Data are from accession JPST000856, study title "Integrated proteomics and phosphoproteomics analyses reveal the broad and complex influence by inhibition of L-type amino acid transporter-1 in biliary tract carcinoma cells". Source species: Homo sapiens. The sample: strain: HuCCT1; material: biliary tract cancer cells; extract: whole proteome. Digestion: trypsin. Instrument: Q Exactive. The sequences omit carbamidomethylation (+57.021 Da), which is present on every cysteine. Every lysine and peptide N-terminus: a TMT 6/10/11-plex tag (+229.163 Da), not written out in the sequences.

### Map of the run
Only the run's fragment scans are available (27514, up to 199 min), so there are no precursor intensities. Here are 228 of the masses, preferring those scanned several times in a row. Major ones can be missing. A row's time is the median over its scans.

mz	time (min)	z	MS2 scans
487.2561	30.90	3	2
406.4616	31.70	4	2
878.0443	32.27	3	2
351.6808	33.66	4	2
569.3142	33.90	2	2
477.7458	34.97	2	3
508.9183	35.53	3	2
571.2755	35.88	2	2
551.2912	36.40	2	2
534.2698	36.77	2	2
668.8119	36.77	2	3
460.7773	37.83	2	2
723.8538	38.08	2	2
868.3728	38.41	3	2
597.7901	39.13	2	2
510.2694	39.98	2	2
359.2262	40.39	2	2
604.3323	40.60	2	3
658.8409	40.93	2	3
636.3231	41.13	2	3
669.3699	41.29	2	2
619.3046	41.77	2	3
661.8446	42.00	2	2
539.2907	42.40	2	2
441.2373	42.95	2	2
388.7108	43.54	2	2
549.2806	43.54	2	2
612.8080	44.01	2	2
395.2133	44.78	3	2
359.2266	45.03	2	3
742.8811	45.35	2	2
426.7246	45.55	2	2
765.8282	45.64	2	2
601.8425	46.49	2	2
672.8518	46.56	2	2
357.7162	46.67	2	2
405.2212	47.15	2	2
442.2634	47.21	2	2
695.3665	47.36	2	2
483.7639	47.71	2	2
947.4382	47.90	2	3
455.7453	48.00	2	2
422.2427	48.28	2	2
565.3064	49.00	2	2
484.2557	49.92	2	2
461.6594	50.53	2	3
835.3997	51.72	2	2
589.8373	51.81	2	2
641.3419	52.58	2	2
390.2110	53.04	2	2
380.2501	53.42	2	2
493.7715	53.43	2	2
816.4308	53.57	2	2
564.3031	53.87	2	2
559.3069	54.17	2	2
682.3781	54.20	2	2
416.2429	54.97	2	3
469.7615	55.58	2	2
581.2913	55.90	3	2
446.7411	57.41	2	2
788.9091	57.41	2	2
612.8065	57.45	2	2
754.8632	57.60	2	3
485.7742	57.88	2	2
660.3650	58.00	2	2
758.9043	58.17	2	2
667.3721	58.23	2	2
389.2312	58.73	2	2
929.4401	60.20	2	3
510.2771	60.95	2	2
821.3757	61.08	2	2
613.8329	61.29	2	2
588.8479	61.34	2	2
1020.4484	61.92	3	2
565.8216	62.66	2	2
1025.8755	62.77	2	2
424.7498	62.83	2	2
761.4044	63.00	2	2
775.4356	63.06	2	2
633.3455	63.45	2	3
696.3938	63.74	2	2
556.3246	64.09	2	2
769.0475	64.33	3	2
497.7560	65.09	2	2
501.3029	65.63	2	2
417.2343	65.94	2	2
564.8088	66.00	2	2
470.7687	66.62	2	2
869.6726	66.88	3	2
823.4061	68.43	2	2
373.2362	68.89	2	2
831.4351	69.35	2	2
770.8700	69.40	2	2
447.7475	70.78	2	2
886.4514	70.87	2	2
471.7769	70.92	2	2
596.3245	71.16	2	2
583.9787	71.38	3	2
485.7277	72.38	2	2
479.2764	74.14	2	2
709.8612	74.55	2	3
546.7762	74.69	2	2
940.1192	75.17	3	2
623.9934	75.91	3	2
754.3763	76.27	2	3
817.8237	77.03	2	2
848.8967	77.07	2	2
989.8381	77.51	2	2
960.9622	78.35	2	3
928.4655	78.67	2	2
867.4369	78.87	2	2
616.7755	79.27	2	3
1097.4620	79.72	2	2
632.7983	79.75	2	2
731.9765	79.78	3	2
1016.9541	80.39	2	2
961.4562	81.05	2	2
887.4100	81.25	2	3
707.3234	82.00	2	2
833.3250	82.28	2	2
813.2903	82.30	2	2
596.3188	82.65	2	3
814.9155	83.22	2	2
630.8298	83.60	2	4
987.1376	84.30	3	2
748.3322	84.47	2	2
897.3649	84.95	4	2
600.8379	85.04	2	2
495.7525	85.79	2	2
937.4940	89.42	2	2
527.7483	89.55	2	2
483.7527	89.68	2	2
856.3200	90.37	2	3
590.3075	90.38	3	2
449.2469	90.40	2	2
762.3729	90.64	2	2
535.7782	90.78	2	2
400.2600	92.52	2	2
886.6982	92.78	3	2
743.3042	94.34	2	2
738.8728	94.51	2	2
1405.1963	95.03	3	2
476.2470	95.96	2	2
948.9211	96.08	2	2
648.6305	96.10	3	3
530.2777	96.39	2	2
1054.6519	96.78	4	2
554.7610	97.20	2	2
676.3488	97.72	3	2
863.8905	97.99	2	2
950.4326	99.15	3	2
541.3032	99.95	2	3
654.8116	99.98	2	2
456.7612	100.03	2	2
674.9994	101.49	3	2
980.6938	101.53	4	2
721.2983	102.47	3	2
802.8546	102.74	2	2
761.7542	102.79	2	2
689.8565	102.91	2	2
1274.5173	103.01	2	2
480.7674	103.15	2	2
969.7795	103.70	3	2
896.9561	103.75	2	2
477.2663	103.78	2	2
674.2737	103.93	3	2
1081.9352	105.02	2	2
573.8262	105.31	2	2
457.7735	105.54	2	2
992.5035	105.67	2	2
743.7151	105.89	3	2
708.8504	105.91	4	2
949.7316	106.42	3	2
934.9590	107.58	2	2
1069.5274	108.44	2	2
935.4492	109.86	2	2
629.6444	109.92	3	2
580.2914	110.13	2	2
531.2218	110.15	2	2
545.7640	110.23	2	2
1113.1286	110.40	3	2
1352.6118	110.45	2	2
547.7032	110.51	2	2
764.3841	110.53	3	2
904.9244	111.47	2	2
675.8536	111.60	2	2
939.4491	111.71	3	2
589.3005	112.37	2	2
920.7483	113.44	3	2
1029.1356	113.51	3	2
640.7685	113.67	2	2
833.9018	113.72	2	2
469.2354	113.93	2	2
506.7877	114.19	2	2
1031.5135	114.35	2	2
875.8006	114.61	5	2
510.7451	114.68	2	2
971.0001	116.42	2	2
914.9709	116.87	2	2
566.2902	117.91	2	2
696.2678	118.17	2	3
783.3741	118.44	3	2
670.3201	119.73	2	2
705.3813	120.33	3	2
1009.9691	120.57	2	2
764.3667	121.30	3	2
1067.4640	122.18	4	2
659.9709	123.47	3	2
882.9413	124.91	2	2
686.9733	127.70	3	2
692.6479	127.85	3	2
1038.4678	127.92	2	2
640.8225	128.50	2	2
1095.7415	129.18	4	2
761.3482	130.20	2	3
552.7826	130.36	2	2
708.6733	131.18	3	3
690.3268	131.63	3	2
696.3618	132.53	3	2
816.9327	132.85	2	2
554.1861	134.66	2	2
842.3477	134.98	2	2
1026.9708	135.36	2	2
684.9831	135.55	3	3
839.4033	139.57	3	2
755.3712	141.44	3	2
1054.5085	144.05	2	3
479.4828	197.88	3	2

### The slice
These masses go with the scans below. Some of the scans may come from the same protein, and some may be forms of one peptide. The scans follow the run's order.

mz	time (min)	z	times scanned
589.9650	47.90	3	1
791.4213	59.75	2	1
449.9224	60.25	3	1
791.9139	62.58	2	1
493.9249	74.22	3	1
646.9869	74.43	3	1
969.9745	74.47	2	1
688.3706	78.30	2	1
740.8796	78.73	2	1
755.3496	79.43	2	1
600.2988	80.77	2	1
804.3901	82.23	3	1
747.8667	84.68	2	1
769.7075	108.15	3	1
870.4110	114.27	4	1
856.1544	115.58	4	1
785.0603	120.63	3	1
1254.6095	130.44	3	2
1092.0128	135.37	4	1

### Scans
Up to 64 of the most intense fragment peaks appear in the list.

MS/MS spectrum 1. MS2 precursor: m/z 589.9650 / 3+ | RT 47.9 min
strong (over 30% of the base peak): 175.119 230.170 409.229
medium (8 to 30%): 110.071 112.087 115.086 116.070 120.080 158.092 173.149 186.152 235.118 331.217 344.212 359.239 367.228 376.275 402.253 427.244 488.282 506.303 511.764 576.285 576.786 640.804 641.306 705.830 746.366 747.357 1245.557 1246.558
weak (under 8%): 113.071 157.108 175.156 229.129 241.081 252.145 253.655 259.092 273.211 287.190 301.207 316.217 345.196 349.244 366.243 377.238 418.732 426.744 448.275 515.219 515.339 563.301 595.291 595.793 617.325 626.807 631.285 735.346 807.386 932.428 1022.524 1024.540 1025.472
Top candidate: HRPSEADEEELAR
Posterior probability: 0.99
Labelled peaks: [(230.170, "whole tag"), (175.119, "y1"), (110.071, "imm. H"), (158.092, "y1-NH3"), (112.087, "imm. R-NH3"), (511.764, "b7++"), (506.303, "b2-NH3"), (367.228, "b1"), (746.366, "y6"), (1246.558, "y11 13C"), (641.306, "b9++ 13C"), (359.239, "y3"), (576.786, "b8++ 13C"), (576.285, "b8++"), (640.804, "b9++"), (1245.557, "y11"), (488.282, "y4"), (229.129, "y2-NH3"), (617.325, "y5"), (932.428, "y8"), (157.108, "y1-H2O"), (1022.524, "b7"), (253.655, "b2-NH3++"), (418.732, "b5++")]

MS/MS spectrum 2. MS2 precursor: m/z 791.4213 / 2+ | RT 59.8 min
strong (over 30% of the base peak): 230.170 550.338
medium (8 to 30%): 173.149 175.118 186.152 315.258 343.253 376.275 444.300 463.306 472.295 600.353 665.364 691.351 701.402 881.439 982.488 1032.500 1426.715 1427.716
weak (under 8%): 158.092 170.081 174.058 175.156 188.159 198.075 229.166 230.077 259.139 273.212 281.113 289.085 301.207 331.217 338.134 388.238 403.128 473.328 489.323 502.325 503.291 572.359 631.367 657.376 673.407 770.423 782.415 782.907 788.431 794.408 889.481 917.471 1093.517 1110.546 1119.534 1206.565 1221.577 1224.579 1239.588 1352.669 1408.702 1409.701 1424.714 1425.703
Top candidate: LEQTSEDSSK
Posterior probability: 0.99
Labelled peaks: [(230.170, "whole tag"), (550.338, "y3"), (472.295, "b2"), (343.253, "b1"), (315.258, "a1"), (600.353, "b3"), (1032.500, "b7"), (376.275, "y1"), (463.306, "y2"), (444.300, "a2"), (881.439, "y6"), (665.364, "y4"), (982.488, "y7"), (701.402, "b4"), (572.359, "a3"), (673.407, "a4"), (1239.588, "y9"), (788.431, "b5"), (917.471, "b6"), (1110.546, "y8"), (1119.534, "b8"), (782.415, "parent-H2O++"), (794.408, "y5"), (1093.517, "y8-NH3"), (1206.565, "b9"), (889.481, "a6"), (1221.577, "y9-H2O"), (770.423, "b5-H2O"), (782.907, "parent-NH3++")]

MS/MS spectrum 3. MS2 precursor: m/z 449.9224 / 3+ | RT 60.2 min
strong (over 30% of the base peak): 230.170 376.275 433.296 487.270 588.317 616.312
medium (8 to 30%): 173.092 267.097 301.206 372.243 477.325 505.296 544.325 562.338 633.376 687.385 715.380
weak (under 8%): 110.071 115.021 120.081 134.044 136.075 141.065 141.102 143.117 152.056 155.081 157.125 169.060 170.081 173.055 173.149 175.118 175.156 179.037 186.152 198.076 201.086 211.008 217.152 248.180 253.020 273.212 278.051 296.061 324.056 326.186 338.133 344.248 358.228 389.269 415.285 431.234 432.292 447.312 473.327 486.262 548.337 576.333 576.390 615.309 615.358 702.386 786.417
Top candidate: AADEVAEGK
Posterior probability: 0.99
Labelled peaks: [(616.312, "b4"), (487.270, "b3"), (433.296, "y2"), (230.170, "whole tag"), (588.317, "a4"), (376.275, "y1"), (562.338, "y3"), (633.376, "y4"), (715.380, "b5"), (301.206, "b1"), (544.325, "y3-H2O"), (372.243, "b2"), (687.385, "a5"), (173.092, "internal AE-CO"), (273.212, "a1"), (415.285, "y2-H2O"), (217.152, "y2++"), (201.086, "internal AE"), (344.248, "a2"), (786.417, "b6")]

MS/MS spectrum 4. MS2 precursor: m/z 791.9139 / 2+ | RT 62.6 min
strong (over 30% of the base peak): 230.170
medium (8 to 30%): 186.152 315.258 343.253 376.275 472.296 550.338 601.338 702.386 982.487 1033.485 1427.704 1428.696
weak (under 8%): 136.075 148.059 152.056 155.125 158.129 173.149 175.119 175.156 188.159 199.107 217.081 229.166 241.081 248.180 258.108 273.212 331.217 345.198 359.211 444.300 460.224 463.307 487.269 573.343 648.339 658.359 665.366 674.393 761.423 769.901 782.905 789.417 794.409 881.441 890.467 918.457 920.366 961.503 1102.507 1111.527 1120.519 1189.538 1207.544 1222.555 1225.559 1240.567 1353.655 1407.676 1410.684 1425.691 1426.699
Relative to scan 2, the neutral mass is about 0.99 Da heavier. Recurring here: scan 2's b2, y1, y2, y3, y4, y5, y6 and y7. Shifted by that mass: scan 2's b3 to 601.338, b4 to 702.386, b5 to 789.417, b6 to 918.457, b7 to 1033.485.
Top candidate: LEQ(deam)TSEDSSK
Posterior probability: 0.99
Labelled peaks: [(230.170, "whole tag"), (550.338, "y3"), (472.296, "b2"), (376.275, "y1"), (343.253, "b1"), (1033.485, "b7"), (315.258, "a1"), (601.338, "b3"), (702.386, "b4"), (982.487, "y7"), (463.307, "y2"), (573.343, "a3"), (665.366, "y4"), (1240.567, "y9"), (881.441, "y6"), (444.300, "a2"), (782.905, "parent-H2O++"), (918.457, "b6"), (1111.527, "y8"), (890.467, "a6"), (789.417, "b5"), (761.423, "a5"), (794.409, "y5"), (1120.519, "b8"), (674.393, "a4"), (1222.555, "y9-H2O"), (1102.507, "b8-H2O"), (217.081, "internal SE"), (1207.544, "b9"), (648.339, "y4-NH3"), (1189.538, "b9-H2O")]

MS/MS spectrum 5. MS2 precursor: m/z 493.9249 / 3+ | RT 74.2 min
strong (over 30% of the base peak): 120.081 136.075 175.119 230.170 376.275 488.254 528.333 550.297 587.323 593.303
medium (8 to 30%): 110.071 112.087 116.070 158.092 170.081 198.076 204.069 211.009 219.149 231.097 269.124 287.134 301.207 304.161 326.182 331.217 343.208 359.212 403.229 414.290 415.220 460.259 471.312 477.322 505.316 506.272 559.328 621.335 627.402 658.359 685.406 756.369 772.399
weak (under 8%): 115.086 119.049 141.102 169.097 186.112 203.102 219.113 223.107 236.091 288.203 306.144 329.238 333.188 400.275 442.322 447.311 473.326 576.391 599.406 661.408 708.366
Top candidate: EQ(deam)VANSAFVER
Posterior probability: 0.99
Labelled peaks: [(488.254, "b2"), (175.119, "y1"), (230.170, "whole tag"), (587.323, "b3"), (120.081, "imm. F"), (550.297, "y4"), (658.359, "b4"), (359.212, "b1"), (559.328, "a3"), (403.229, "y3"), (460.259, "a2"), (158.092, "y1-NH3"), (331.217, "a1"), (304.161, "y2"), (287.134, "y2-NH3"), (621.335, "y5"), (772.399, "b5"), (112.087, "imm. R-NH3"), (708.366, "y6"), (306.144, "internal SAF"), (219.113, "internal AF")]

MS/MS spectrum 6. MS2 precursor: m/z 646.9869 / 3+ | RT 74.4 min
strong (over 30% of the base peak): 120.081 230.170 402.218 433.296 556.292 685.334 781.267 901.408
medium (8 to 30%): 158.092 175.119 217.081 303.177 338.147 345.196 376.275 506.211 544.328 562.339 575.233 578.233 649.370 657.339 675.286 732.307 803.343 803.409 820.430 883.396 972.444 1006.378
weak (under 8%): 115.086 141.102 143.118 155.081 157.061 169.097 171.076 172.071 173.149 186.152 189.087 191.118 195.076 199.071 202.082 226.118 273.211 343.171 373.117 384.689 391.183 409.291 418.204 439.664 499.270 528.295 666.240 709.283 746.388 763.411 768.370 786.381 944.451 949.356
Top candidate: DGPGETDAFGNSEGK
Posterior probability: 0.99
Labelled peaks: [(120.081, "imm. F"), (433.296, "y2"), (901.408, "b7"), (230.170, "whole tag"), (685.334, "b5"), (556.292, "b4"), (402.218, "b2"), (376.275, "y1"), (972.444, "b8"), (562.339, "y3"), (345.196, "b1"), (649.370, "y4"), (217.081, "internal TD"), (820.430, "y6"), (657.339, "a5"), (803.409, "y6-NH3"), (544.328, "y3-H2O"), (883.396, "b7-H2O"), (199.071, "internal TD-H2O"), (763.411, "y5"), (786.381, "b6"), (944.451, "a8"), (499.270, "b3"), (172.071, "internal GN"), (746.388, "y5-NH3"), (155.081, "internal GP"), (189.087, "internal TD-CO"), (768.370, "b6-H2O"), (528.295, "a4"), (202.082, "internal NS")]

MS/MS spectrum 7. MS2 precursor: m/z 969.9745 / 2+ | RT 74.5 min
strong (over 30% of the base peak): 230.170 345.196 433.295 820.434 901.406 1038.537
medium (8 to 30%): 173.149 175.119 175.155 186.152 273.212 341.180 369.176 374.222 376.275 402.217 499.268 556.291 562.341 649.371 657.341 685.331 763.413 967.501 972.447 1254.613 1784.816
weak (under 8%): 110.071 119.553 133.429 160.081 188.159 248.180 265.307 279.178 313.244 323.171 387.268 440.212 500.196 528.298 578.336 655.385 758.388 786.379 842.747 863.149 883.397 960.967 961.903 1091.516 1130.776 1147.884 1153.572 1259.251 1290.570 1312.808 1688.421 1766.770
Same neutral mass as scan 6, in a different charge state and at about the same time. Shared peaks include scan 6's b7, b8, y1, y2, y3, y4, y5 and y6.
Top candidate: DGPGETDAFGNSEGK
Posterior probability: 0.99
Labelled peaks: [(230.170, "whole tag"), (901.406, "b7"), (345.196, "b1"), (433.295, "y2"), (1038.537, "y8"), (820.434, "y6"), (685.331, "b5"), (402.217, "b2"), (376.275, "y1"), (657.341, "a5"), (972.447, "b8"), (649.371, "y4"), (562.341, "y3"), (967.501, "y7"), (556.291, "b4"), (763.413, "y5"), (1254.613, "y10"), (374.222, "a2"), (499.268, "b3"), (883.397, "b7-H2O"), (786.379, "b6"), (1290.570, "b11"), (758.388, "a6"), (528.298, "a4"), (500.196, "internal PGETD"), (1153.572, "y9"), (960.967, "parent-H2O++")]

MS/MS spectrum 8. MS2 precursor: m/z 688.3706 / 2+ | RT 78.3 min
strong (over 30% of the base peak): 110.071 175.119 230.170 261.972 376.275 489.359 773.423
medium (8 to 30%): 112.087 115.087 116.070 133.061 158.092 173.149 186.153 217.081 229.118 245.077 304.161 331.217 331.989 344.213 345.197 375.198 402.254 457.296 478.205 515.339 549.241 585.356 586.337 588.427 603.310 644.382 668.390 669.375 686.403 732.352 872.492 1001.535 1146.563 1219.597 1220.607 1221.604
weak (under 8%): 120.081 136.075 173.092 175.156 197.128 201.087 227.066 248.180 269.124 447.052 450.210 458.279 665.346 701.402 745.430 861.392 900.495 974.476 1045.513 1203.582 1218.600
Top candidate: TAIEEVQ(deam)AER
Posterior probability: 0.90
Labelled peaks: [(230.170, "whole tag"), (175.119, "y1"), (773.423, "b5"), (158.092, "y1-NH3"), (644.382, "b4"), (402.254, "b2"), (331.217, "b1"), (515.339, "b3"), (375.198, "y3"), (603.310, "y5"), (304.161, "y2"), (872.492, "b6"), (112.087, "imm. R-NH3"), (732.352, "y6"), (1001.535, "b7"), (1045.513, "y9"), (745.430, "a5"), (974.476, "y8"), (861.392, "y7")]

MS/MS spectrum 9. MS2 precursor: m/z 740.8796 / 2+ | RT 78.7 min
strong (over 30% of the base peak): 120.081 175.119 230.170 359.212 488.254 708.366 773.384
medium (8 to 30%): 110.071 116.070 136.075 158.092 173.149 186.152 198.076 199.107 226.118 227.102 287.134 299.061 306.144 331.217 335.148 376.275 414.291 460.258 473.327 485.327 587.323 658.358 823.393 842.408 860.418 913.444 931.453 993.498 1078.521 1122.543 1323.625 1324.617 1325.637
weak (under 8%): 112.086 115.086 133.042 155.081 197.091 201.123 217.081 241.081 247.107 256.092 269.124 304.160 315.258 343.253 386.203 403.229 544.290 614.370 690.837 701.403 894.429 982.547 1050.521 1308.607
Compared with scan 5, the neutral mass is about 0.99 Da heavier. The peaks in common include scan 5's b1, b2, b3, b4, y1, y2, y3 and y6. Shifted by that mass: scan 5's b5 to 773.384.
Top candidate: EQ(deam)VAN(deam)SAFVER
Posterior probability: 0.99
Labelled peaks: [(230.170, "whole tag"), (175.119, "y1"), (708.366, "y6"), (120.081, "imm. F"), (773.384, "b5"), (488.254, "b2"), (359.212, "b1"), (931.453, "b7"), (860.418, "b6"), (331.217, "a1"), (587.323, "b3"), (993.498, "y9"), (460.258, "a2"), (842.408, "b6-H2O"), (658.358, "b4"), (158.092, "y1-NH3"), (287.134, "y2-NH3"), (1122.543, "y10"), (306.144, "internal SAF"), (913.444, "b7-H2O"), (1078.521, "b8"), (823.393, "y7"), (112.086, "imm. R-NH3"), (1050.521, "a8"), (894.429, "y8"), (403.229, "y3"), (386.203, "y3-NH3"), (304.160, "y2")]

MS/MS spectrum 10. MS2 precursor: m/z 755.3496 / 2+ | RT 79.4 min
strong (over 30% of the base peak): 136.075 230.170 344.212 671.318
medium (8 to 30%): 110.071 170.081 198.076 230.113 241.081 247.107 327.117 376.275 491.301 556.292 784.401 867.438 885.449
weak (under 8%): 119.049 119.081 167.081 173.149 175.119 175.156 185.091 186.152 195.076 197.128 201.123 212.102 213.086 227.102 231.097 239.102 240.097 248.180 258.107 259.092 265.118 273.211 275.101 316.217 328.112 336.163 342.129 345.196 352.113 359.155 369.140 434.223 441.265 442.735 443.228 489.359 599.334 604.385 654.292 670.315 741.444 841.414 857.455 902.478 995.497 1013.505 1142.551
Top candidate: NPDDITQEEYG
Posterior probability: 0.99
Labelled peaks: [(671.318, "b4"), (136.075, "imm. Y"), (230.170, "whole tag"), (344.212, "b1"), (784.401, "b5"), (556.292, "b3"), (867.438, "b6-H2O"), (241.081, "internal EE-H2O"), (230.113, "internal TQ"), (885.449, "b6"), (316.217, "a1"), (239.102, "y2"), (328.112, "internal PDD"), (1013.505, "b7"), (258.107, "internal QE"), (213.086, "internal PD"), (259.092, "internal EE"), (212.102, "internal TQ-H2O"), (240.097, "internal QE-H2O"), (231.097, "internal EE-CO"), (1142.551, "b8"), (359.155, "internal TQE"), (654.292, "b4-NH3"), (185.091, "internal PD-CO"), (441.265, "b2"), (995.497, "b7-H2O"), (857.455, "a6")]

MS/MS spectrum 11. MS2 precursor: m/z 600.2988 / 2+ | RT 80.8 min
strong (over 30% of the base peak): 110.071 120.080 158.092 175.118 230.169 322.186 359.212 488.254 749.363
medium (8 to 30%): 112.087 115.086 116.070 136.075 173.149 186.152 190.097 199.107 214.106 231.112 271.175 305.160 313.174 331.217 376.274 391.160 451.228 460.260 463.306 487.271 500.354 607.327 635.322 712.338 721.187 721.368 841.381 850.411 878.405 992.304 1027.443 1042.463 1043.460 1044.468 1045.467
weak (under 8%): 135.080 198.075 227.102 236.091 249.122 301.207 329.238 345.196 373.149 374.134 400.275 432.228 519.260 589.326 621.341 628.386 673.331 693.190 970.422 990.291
Top candidate: EQ(deam)FNEFR
Posterior probability: 0.98
Labelled peaks: [(230.169, "whole tag"), (120.080, "imm. F"), (175.118, "y1"), (322.186, "y2"), (749.363, "b4"), (158.092, "y1-NH3"), (359.212, "b1"), (488.254, "b2"), (878.405, "b5"), (635.322, "b3"), (850.411, "a5"), (331.217, "a1"), (305.160, "y2-NH3"), (841.381, "y6"), (451.228, "y3"), (712.338, "y5"), (112.087, "imm. R-NH3"), (607.327, "a3"), (460.260, "a2"), (721.368, "a4"), (391.160, "internal Q(deam)FN")]

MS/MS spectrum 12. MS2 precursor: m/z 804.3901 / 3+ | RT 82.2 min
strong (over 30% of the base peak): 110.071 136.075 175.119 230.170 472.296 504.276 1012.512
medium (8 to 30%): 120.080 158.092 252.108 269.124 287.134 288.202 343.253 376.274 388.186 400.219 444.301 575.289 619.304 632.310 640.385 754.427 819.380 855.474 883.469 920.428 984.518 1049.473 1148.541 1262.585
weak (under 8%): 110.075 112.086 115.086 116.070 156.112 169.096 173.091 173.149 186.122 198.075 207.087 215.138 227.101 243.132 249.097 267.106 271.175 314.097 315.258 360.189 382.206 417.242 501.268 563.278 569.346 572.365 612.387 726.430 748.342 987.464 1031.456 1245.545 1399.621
Top candidate: LEPANEEHNVETAEDSEIR
Posterior probability: 0.99
Labelled peaks: [(110.071, "imm. H"), (175.119, "y1"), (472.296, "b2"), (1012.512, "b7"), (230.170, "whole tag"), (504.276, "y4"), (288.202, "y2"), (754.427, "b5"), (883.469, "b6"), (343.253, "b1"), (920.428, "y8"), (575.289, "b8++"), (1049.473, "y9"), (640.385, "b4"), (158.092, "y1-NH3"), (1148.541, "y10"), (1262.585, "y11"), (632.310, "b9++"), (984.518, "a7"), (400.219, "y3-NH3"), (855.474, "a6"), (444.301, "a2"), (252.108, "internal HN"), (819.380, "y7"), (619.304, "y5"), (315.258, "a1"), (1031.456, "y9-H2O"), (243.132, "internal EI"), (271.175, "y2-NH3"), (215.138, "internal EI-CO"), (569.346, "b3"), (112.086, "imm. R-NH3"), (726.430, "a5"), (249.097, "internal EH-H2O"), (612.387, "a4"), (1245.545, "y11-NH3"), (417.242, "y3"), (267.106, "internal EH"), (173.091, "internal TA"), (748.342, "y6"), (169.096, "internal PA"), (227.101, "internal EP")]

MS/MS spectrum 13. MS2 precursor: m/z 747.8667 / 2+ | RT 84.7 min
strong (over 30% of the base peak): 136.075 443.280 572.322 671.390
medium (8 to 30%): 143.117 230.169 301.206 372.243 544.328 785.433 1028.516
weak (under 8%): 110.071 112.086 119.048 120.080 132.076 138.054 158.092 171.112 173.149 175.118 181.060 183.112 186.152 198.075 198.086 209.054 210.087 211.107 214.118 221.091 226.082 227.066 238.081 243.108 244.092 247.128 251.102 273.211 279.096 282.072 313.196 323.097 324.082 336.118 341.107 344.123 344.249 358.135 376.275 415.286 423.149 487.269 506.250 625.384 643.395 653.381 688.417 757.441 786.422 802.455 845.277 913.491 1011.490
Top candidate: AAAEVNQDYGLD
Posterior probability: 0.99
Labelled peaks: [(572.322, "b4"), (136.075, "imm. Y"), (671.390, "b5"), (443.280, "b3"), (230.169, "whole tag"), (372.243, "b2"), (785.433, "b6"), (1028.516, "b8"), (143.117, "internal GL-CO"), (544.328, "a4"), (301.206, "b1"), (643.395, "a5"), (251.102, "internal DY-CO"), (273.211, "a1"), (1011.490, "b8-NH3"), (244.092, "internal QD"), (171.112, "internal GL"), (358.135, "internal NQD"), (243.108, "internal NQ"), (653.381, "b5-H2O"), (415.286, "a3"), (247.128, "y2"), (757.441, "a6"), (344.249, "a2"), (913.491, "b7"), (279.096, "internal DY"), (221.091, "internal YG"), (336.118, "internal DYG"), (214.118, "internal VN")]

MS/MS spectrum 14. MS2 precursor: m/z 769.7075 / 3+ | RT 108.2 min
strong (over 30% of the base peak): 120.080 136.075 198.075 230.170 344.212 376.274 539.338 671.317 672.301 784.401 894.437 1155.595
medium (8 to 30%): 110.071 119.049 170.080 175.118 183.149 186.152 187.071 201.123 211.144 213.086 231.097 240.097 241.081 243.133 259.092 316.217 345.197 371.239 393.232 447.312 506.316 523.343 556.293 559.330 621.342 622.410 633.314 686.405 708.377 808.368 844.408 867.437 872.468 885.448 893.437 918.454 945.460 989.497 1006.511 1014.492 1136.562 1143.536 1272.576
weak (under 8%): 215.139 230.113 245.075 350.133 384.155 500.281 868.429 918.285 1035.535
Against scan 10, the neutral mass is about 797.42 Da heavier. Shared peaks include scan 10's b1, b3, b4, b5 and b6.
Top candidate: NPDDITQ(deam)EEYGEFYK
Posterior probability: 0.99
Labelled peaks: [(671.317, "b4"), (376.274, "y1"), (230.170, "whole tag"), (136.075, "imm. Y"), (539.338, "y2"), (120.080, "imm. F"), (344.212, "b1"), (784.401, "b5"), (686.405, "y3"), (872.468, "y5"), (241.081, "internal Q(deam)E-H2O"), (556.293, "b3"), (867.437, "b6-H2O"), (259.092, "internal Q(deam)E"), (231.097, "internal TQ(deam)"), (213.086, "internal PD"), (1143.536, "b8"), (885.448, "b6"), (1014.492, "b7"), (187.071, "internal GE"), (1272.576, "b9"), (316.217, "a1"), (350.133, "internal EYG"), (1035.535, "y6"), (215.139, "internal IT"), (868.429, "b6-NH3")]

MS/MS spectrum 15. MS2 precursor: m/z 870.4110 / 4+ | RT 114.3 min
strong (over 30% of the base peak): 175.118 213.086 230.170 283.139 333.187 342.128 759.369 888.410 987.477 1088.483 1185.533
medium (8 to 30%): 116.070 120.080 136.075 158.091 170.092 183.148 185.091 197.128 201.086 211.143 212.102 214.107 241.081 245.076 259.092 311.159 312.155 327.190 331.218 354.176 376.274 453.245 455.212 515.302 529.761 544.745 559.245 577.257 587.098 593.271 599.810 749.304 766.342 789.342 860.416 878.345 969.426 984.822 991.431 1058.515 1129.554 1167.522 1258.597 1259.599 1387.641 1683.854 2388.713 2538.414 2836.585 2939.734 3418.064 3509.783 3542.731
Top candidate: GIDEDEVAAEEPNAAVPDEIPPLEGDEDASR
Posterior probability: 0.99
Labelled peaks: [(888.410, "b6"), (283.139, "internal PNA"), (342.128, "internal PDE"), (175.118, "y1"), (759.369, "b5"), (213.086, "internal PD"), (333.187, "y3"), (1185.533, "y11"), (230.170, "whole tag"), (987.477, "b7"), (1088.483, "y10"), (878.345, "y8"), (515.302, "b3"), (593.271, "y11++"), (212.102, "internal PN"), (1058.515, "b8"), (183.148, "internal IP-CO"), (354.176, "internal PNAA"), (577.257, "y5"), (991.431, "y9"), (245.076, "internal DE"), (749.304, "y7"), (1259.599, "b10 13C"), (1387.641, "b11"), (201.086, "internal AE"), (1129.554, "b9"), (211.143, "internal IP"), (860.416, "a6"), (1258.597, "b10"), (185.091, "internal PD-CO"), (259.092, "internal EE"), (544.745, "y10++"), (455.212, "internal PDEI"), (453.245, "internal PNAAV"), (241.081, "internal EE-H2O"), (197.128, "internal VP"), (158.091, "y1-NH3"), (1167.522, "y11-H2O"), (312.155, "internal VPD"), (559.245, "y5-H2O")]

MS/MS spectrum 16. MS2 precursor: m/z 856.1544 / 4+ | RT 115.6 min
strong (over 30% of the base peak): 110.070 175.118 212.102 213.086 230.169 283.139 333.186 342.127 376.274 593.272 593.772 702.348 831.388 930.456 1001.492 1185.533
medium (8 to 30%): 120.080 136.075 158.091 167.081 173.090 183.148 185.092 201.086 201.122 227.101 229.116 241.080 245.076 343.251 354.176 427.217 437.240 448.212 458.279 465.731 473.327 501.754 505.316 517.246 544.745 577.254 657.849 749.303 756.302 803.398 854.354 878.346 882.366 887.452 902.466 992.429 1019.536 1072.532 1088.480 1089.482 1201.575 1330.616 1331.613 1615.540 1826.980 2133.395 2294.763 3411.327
Relative to scan 15, the neutral mass is about 57.03 Da lighter. The peaks in common include scan 15's y3, y5, y7, y8, y10, y10++, y11 and y11++. Shifted by that mass: that scan's b3 to 458.279 (b2 here), b5 to 702.348 (b4 here), b6 to 831.388 (b5 here), b7 to 930.456 (b6 here), b8 to 1001.492 (b7 here).
Top candidate: IDEDEVAAEEPNAAVPDEIPPLEGDEDASR
Posterior probability: 0.99
Labelled peaks: [(831.388, "b5"), (702.348, "b4"), (213.086, "internal PD"), (230.169, "whole tag"), (342.127, "internal PDE"), (283.139, "internal PNA"), (333.186, "y3"), (175.118, "y1"), (1185.533, "y11"), (930.456, "b6"), (593.772, "y11++ 13C"), (212.102, "internal PN"), (1001.492, "b7"), (593.272, "y11++"), (1331.613, "b10 13C"), (577.254, "y5"), (749.303, "y7"), (1330.616, "b10"), (354.176, "internal PNAA"), (878.346, "y8"), (1201.575, "b9"), (1072.532, "b8"), (1088.480, "y10"), (343.251, "b1"), (201.086, "internal AE"), (245.076, "internal DE"), (185.092, "internal PD-CO"), (458.279, "b2"), (229.116, "internal EV"), (803.398, "a5"), (158.091, "y1-NH3"), (173.090, "internal AE-CO"), (902.466, "a6"), (448.212, "y4"), (437.240, "internal EIPP"), (544.745, "y10++"), (201.122, "internal EV-CO"), (227.101, "internal EP")]

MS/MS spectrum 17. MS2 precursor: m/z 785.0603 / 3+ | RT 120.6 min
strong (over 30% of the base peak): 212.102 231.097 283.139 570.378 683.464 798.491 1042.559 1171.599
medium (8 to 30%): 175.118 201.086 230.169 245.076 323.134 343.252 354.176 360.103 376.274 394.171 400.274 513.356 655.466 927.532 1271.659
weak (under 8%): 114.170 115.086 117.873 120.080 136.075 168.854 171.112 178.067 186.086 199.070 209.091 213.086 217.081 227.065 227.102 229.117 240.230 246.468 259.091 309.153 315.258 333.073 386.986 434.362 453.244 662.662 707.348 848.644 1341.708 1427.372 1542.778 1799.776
Top candidate: LGLGIDEDEVAAEEPNAAVPD
Posterior probability: 0.99
Labelled peaks: [(231.097, "y2"), (283.139, "internal PNA"), (1171.599, "b9"), (570.378, "b4"), (1042.559, "b8"), (212.102, "internal PN"), (798.491, "b6"), (683.464, "b5"), (230.169, "whole tag"), (354.176, "internal PNAA"), (245.076, "internal DE"), (513.356, "b3"), (927.532, "b7"), (343.252, "b1"), (201.086, "internal AE"), (360.103, "internal DED"), (400.274, "b2"), (655.466, "a5"), (186.086, "internal NA"), (227.065, "internal DE-H2O"), (259.091, "internal EE"), (171.112, "internal GL"), (213.086, "y2-H2O"), (229.117, "internal ID"), (315.258, "a1"), (227.102, "internal EP"), (1341.708, "b11"), (453.244, "internal PNAAV"), (217.081, "internal DE-CO"), (209.091, "internal EP-H2O")]

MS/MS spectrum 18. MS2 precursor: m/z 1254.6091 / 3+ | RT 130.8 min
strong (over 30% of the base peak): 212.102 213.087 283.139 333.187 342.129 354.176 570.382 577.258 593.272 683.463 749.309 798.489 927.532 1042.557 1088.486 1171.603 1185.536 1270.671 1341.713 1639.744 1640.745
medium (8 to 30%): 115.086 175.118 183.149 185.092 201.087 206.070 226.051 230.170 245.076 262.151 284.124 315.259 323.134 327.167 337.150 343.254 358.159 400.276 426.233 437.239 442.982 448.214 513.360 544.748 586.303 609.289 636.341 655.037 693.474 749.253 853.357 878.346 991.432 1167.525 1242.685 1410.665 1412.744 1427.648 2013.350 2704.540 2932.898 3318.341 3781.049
Against scan 15, this peptide measures about 283.19 Da heavier. Shared peaks include scan 15's y5, y7, y8, y9, y10, y10++, y11 and y11++. Moved by the same mass: that scan's b3 to 798.489 (b6 here), b5 to 1042.557 (b8 here), b6 to 1171.603 (b9 here), b7 to 1270.671 (b10 here), b8 to 1341.713 (b11 here).
Top candidate: LGLGIDEDEVAAEEPNAAVPDEIPPLEGDEDASR
Posterior probability: 0.99
Labelled peaks: [(1185.536, "y11"), (1171.603, "b9"), (333.187, "y3"), (342.129, "internal PDE"), (1042.557, "b8"), (283.139, "internal PNA"), (213.087, "internal PD"), (798.489, "b6"), (683.463, "b5"), (593.272, "y11++"), (749.309, "y7"), (577.258, "y5"), (1270.671, "b10"), (927.532, "b7"), (1640.745, "y15 13C"), (212.102, "internal PN"), (1088.486, "y10"), (570.382, "b4"), (1639.744, "y15"), (354.176, "internal PNAA"), (1341.713, "b11"), (878.346, "y8"), (437.239, "internal EIPP"), (245.076, "internal DE"), (1412.744, "b12"), (513.360, "b3"), (230.170, "whole tag"), (175.118, "y1"), (991.432, "y9"), (201.087, "internal AE"), (343.254, "b1"), (315.259, "a1"), (400.276, "b2"), (448.214, "y4"), (544.748, "y10++"), (262.151, "y2"), (358.159, "internal IDE"), (1167.525, "y11-H2O"), (185.092, "internal PD-CO"), (609.289, "internal PPLEGD")]

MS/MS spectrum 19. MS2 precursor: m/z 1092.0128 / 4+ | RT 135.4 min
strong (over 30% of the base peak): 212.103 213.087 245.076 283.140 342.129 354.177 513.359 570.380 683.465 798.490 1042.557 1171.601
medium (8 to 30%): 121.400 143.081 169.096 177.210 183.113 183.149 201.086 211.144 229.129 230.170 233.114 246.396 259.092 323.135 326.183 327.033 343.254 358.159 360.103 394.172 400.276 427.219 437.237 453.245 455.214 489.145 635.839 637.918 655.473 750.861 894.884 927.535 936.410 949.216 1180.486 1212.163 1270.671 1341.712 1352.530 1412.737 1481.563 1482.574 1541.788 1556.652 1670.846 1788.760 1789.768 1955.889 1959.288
Compared with scan 18, this peptide measures about 603.22 Da heavier. Shared peaks include scan 18's b5, b6, b7, b8, b9, b10, b11 and b12. Shifted by that mass: that scan's y3 to 936.410 (y8 here), y5 to 1180.486 (y10 here), y7 to 1352.530 (y12 here), y8 to 1481.563 (y13 here), y11 to 1788.760 (y16 here).
Top candidate: LGLGIDEDEVAAEEPNAAVPDEIPPLEGDEDASRMEEVD
Posterior probability: 0.99
Labelled peaks: [(1171.601, "b9"), (342.129, "internal PDE"), (683.465, "b5"), (354.177, "internal PNAA"), (798.490, "b6"), (283.140, "internal PNA"), (213.087, "internal PD"), (1042.557, "b8"), (212.103, "internal PN"), (570.380, "b4"), (513.359, "b3"), (245.076, "internal DE"), (927.535, "b7"), (1270.671, "b10"), (894.884, "y16++"), (230.170, "whole tag"), (1341.712, "b11"), (936.410, "y8"), (1180.486, "y10"), (1352.530, "y12"), (183.149, "internal IP-CO"), (1789.768, "y16 13C"), (360.103, "internal DED"), (455.214, "internal PDEI"), (1670.846, "b14"), (437.237, "internal EIPP"), (358.159, "internal IDE"), (1788.760, "y16"), (1412.737, "b12"), (1482.574, "y13 13C"), (400.276, "b2"), (1541.788, "b13"), (259.092, "internal EE"), (1481.563, "y13"), (201.086, "internal AE"), (453.245, "internal PNAAV"), (655.473, "a5"), (233.114, "y2"), (343.254, "b1"), (489.145, "internal DEDE"), (211.144, "internal IP"), (143.081, "internal AA")]

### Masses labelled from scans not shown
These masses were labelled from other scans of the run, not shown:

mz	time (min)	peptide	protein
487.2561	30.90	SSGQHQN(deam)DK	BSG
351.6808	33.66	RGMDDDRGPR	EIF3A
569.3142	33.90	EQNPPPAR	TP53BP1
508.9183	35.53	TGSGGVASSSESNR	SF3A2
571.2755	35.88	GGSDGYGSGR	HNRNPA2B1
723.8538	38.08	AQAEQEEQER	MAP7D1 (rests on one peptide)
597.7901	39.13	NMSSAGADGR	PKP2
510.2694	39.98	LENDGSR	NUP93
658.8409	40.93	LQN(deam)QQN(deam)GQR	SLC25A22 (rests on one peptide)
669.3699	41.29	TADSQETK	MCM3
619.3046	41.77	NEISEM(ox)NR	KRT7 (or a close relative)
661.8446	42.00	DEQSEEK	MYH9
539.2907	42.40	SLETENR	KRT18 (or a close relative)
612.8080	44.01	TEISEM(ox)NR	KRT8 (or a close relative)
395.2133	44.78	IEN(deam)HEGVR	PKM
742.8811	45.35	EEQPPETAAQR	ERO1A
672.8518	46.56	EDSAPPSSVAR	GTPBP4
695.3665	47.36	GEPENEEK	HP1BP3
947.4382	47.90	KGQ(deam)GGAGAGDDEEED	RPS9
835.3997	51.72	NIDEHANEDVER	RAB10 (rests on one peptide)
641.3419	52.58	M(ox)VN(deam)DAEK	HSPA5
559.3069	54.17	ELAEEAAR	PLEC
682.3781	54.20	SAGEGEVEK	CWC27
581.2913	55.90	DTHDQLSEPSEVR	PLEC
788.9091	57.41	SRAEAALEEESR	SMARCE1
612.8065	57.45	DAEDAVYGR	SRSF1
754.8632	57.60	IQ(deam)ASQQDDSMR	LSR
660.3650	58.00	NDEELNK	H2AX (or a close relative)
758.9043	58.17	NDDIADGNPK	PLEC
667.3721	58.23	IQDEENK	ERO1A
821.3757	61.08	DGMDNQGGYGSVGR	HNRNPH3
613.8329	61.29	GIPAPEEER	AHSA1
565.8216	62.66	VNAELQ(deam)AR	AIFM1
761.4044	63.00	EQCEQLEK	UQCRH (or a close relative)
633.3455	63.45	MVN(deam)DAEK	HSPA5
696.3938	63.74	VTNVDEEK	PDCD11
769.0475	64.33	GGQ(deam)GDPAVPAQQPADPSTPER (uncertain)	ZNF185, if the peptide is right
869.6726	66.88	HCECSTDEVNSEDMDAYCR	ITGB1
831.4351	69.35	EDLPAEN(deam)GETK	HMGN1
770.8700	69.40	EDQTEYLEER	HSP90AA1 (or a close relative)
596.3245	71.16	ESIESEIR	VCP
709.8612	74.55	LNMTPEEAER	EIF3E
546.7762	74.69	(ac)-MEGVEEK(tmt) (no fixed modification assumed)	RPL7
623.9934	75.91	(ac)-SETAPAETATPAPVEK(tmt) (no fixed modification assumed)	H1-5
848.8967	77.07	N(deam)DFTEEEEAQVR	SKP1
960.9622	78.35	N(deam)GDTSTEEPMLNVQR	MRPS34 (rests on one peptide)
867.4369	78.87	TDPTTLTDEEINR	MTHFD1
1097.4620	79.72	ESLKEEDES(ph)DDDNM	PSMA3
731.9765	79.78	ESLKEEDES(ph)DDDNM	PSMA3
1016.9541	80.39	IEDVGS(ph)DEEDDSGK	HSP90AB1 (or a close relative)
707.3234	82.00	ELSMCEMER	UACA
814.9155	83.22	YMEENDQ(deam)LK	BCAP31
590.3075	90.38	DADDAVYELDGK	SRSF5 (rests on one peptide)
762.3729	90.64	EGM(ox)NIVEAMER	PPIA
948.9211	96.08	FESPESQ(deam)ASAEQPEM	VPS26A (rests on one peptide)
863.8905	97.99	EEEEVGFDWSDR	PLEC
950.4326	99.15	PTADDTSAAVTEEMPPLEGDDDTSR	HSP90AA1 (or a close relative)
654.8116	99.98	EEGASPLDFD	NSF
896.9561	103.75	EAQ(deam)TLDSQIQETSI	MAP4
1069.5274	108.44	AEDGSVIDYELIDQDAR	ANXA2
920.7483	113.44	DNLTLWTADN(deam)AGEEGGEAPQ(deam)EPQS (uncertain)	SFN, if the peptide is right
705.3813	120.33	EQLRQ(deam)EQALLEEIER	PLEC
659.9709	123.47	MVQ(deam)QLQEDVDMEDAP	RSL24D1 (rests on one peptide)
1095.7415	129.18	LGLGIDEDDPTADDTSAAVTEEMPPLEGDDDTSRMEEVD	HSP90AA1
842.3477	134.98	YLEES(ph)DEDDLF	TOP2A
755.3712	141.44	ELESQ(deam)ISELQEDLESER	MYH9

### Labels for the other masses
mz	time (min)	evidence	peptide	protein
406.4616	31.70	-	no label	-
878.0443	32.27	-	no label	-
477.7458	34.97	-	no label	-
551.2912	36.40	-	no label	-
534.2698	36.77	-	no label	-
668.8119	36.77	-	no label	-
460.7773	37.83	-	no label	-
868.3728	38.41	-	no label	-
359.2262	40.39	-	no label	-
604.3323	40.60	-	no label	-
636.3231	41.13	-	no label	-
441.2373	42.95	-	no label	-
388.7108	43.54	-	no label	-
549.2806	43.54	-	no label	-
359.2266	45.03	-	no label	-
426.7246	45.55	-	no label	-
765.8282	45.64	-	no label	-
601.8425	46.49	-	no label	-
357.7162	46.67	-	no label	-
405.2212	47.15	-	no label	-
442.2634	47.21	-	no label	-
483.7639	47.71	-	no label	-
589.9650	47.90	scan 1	HRPSEADEEELAR	AP3D1
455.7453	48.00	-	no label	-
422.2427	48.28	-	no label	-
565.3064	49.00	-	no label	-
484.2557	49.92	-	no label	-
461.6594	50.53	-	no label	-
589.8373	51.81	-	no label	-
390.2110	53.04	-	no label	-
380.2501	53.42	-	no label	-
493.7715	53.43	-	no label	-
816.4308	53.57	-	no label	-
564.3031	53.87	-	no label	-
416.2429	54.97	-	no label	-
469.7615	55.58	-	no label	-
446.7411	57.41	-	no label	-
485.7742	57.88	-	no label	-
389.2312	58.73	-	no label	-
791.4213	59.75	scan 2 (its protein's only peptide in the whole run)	LEQTSEDSSK	NT5E (rests on one peptide)
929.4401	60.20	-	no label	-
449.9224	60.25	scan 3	AADEVAEGK	FH
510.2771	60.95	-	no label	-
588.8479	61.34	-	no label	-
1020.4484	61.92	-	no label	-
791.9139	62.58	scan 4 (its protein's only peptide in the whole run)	LEQ(deam)TSEDSSK	NT5E (rests on one peptide)
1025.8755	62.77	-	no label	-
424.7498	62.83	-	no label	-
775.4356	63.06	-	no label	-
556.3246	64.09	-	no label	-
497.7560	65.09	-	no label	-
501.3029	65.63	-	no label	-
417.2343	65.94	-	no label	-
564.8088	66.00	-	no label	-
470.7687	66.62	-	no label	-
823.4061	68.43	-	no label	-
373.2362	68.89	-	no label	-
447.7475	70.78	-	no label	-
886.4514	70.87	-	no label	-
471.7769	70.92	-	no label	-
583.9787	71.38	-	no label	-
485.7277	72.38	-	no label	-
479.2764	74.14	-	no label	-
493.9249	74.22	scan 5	EQ(deam)VANSAFVER	HSP90AB1 (or a close relative)
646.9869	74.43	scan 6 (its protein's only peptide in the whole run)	DGPGETDAFGNSEGK	GLS (rests on one peptide)
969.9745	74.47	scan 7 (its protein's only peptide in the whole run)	DGPGETDAFGNSEGK	GLS (rests on one peptide)
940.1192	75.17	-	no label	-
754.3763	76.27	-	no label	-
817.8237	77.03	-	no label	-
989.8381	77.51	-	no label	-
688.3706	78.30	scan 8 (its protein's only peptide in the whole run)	TAIEEVQ(deam)AER	P3H1 (rests on one peptide)
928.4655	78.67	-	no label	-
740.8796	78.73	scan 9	EQ(deam)VAN(deam)SAFVER	HSP90AB1 (or a close relative)
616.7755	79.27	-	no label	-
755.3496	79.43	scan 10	NPDDITQEEYG	HSP90AB1
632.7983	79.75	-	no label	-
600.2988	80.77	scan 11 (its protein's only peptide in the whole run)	EQ(deam)FNEFR	RCN1 (rests on one peptide)
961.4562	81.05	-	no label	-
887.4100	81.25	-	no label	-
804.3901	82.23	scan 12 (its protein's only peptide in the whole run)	LEPANEEHNVETAEDSEIR	TTF1 (rests on one peptide)
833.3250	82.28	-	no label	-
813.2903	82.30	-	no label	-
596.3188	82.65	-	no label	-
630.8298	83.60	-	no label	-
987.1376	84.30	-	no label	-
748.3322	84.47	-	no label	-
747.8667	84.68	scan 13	AAAEVNQDYGLD	FH
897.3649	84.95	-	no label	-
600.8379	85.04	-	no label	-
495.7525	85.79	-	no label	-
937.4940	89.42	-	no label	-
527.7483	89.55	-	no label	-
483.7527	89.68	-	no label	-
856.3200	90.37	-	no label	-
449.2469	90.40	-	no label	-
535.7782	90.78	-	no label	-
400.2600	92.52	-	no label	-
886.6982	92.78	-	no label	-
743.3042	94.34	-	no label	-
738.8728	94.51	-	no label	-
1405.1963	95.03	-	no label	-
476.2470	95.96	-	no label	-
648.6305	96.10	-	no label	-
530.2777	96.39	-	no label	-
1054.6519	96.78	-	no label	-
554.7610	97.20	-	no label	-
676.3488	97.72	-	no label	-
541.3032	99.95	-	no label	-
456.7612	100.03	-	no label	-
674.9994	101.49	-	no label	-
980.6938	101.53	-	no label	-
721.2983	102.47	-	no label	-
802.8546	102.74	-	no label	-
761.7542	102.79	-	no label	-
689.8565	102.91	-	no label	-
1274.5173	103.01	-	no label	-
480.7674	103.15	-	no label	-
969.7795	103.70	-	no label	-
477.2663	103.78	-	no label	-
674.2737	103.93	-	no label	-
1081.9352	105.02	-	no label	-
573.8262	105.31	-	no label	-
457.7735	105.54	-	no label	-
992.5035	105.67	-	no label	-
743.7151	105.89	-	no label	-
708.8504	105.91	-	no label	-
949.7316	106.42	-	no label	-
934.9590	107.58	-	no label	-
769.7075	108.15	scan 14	NPDDITQ(deam)EEYGEFYK	HSP90AB1
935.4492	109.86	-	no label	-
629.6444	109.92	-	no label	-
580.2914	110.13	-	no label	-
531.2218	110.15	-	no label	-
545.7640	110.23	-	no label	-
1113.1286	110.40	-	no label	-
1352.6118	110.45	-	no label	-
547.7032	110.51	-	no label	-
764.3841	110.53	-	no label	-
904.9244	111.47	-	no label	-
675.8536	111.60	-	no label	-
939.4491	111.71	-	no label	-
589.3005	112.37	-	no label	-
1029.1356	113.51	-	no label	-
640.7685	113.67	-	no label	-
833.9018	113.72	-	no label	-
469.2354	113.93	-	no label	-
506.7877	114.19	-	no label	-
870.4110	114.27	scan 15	GIDEDEVAAEEPNAAVPDEIPPLEGDEDASR	HSP90AB1
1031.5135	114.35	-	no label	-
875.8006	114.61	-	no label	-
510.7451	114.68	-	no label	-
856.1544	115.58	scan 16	IDEDEVAAEEPNAAVPDEIPPLEGDEDASR	HSP90AB1
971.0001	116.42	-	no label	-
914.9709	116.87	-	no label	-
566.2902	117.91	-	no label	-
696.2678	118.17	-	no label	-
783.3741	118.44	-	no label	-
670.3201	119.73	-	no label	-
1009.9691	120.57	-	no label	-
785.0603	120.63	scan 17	LGLGIDEDEVAAEEPNAAVPD	HSP90AB1
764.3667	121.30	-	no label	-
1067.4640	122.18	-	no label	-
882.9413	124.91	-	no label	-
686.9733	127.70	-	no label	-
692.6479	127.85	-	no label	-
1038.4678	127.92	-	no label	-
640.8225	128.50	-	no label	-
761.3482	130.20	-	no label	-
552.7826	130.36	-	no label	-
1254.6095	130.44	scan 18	LGLGIDEDEVAAEEPNAAVPDEIPPLEGDEDASR	HSP90AB1
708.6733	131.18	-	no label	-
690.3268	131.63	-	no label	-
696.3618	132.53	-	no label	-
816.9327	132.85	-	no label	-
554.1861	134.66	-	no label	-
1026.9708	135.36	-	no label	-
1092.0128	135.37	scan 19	LGLGIDEDEVAAEEPNAAVPDEIPPLEGDEDASRMEEVD	HSP90AB1
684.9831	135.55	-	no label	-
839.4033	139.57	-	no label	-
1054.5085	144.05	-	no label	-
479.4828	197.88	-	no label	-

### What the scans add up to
- Scans 3 and 13: 2 peptides of Fumarate hydratase, mitochondrial (FH, P07954). These scans cover residues 102-113 and 123-131 of its 510 residues.
- Scans 5, 9, 10, 14, 15, 16, 17, 18 and 19: 8 peptides of Heat shock protein HSP 90-beta (HSP90AB1, P08238). These scans cover residues 292-306, 492-502 and 686-724 of its 724 residues. 1 of the peptides could also come from a close relative.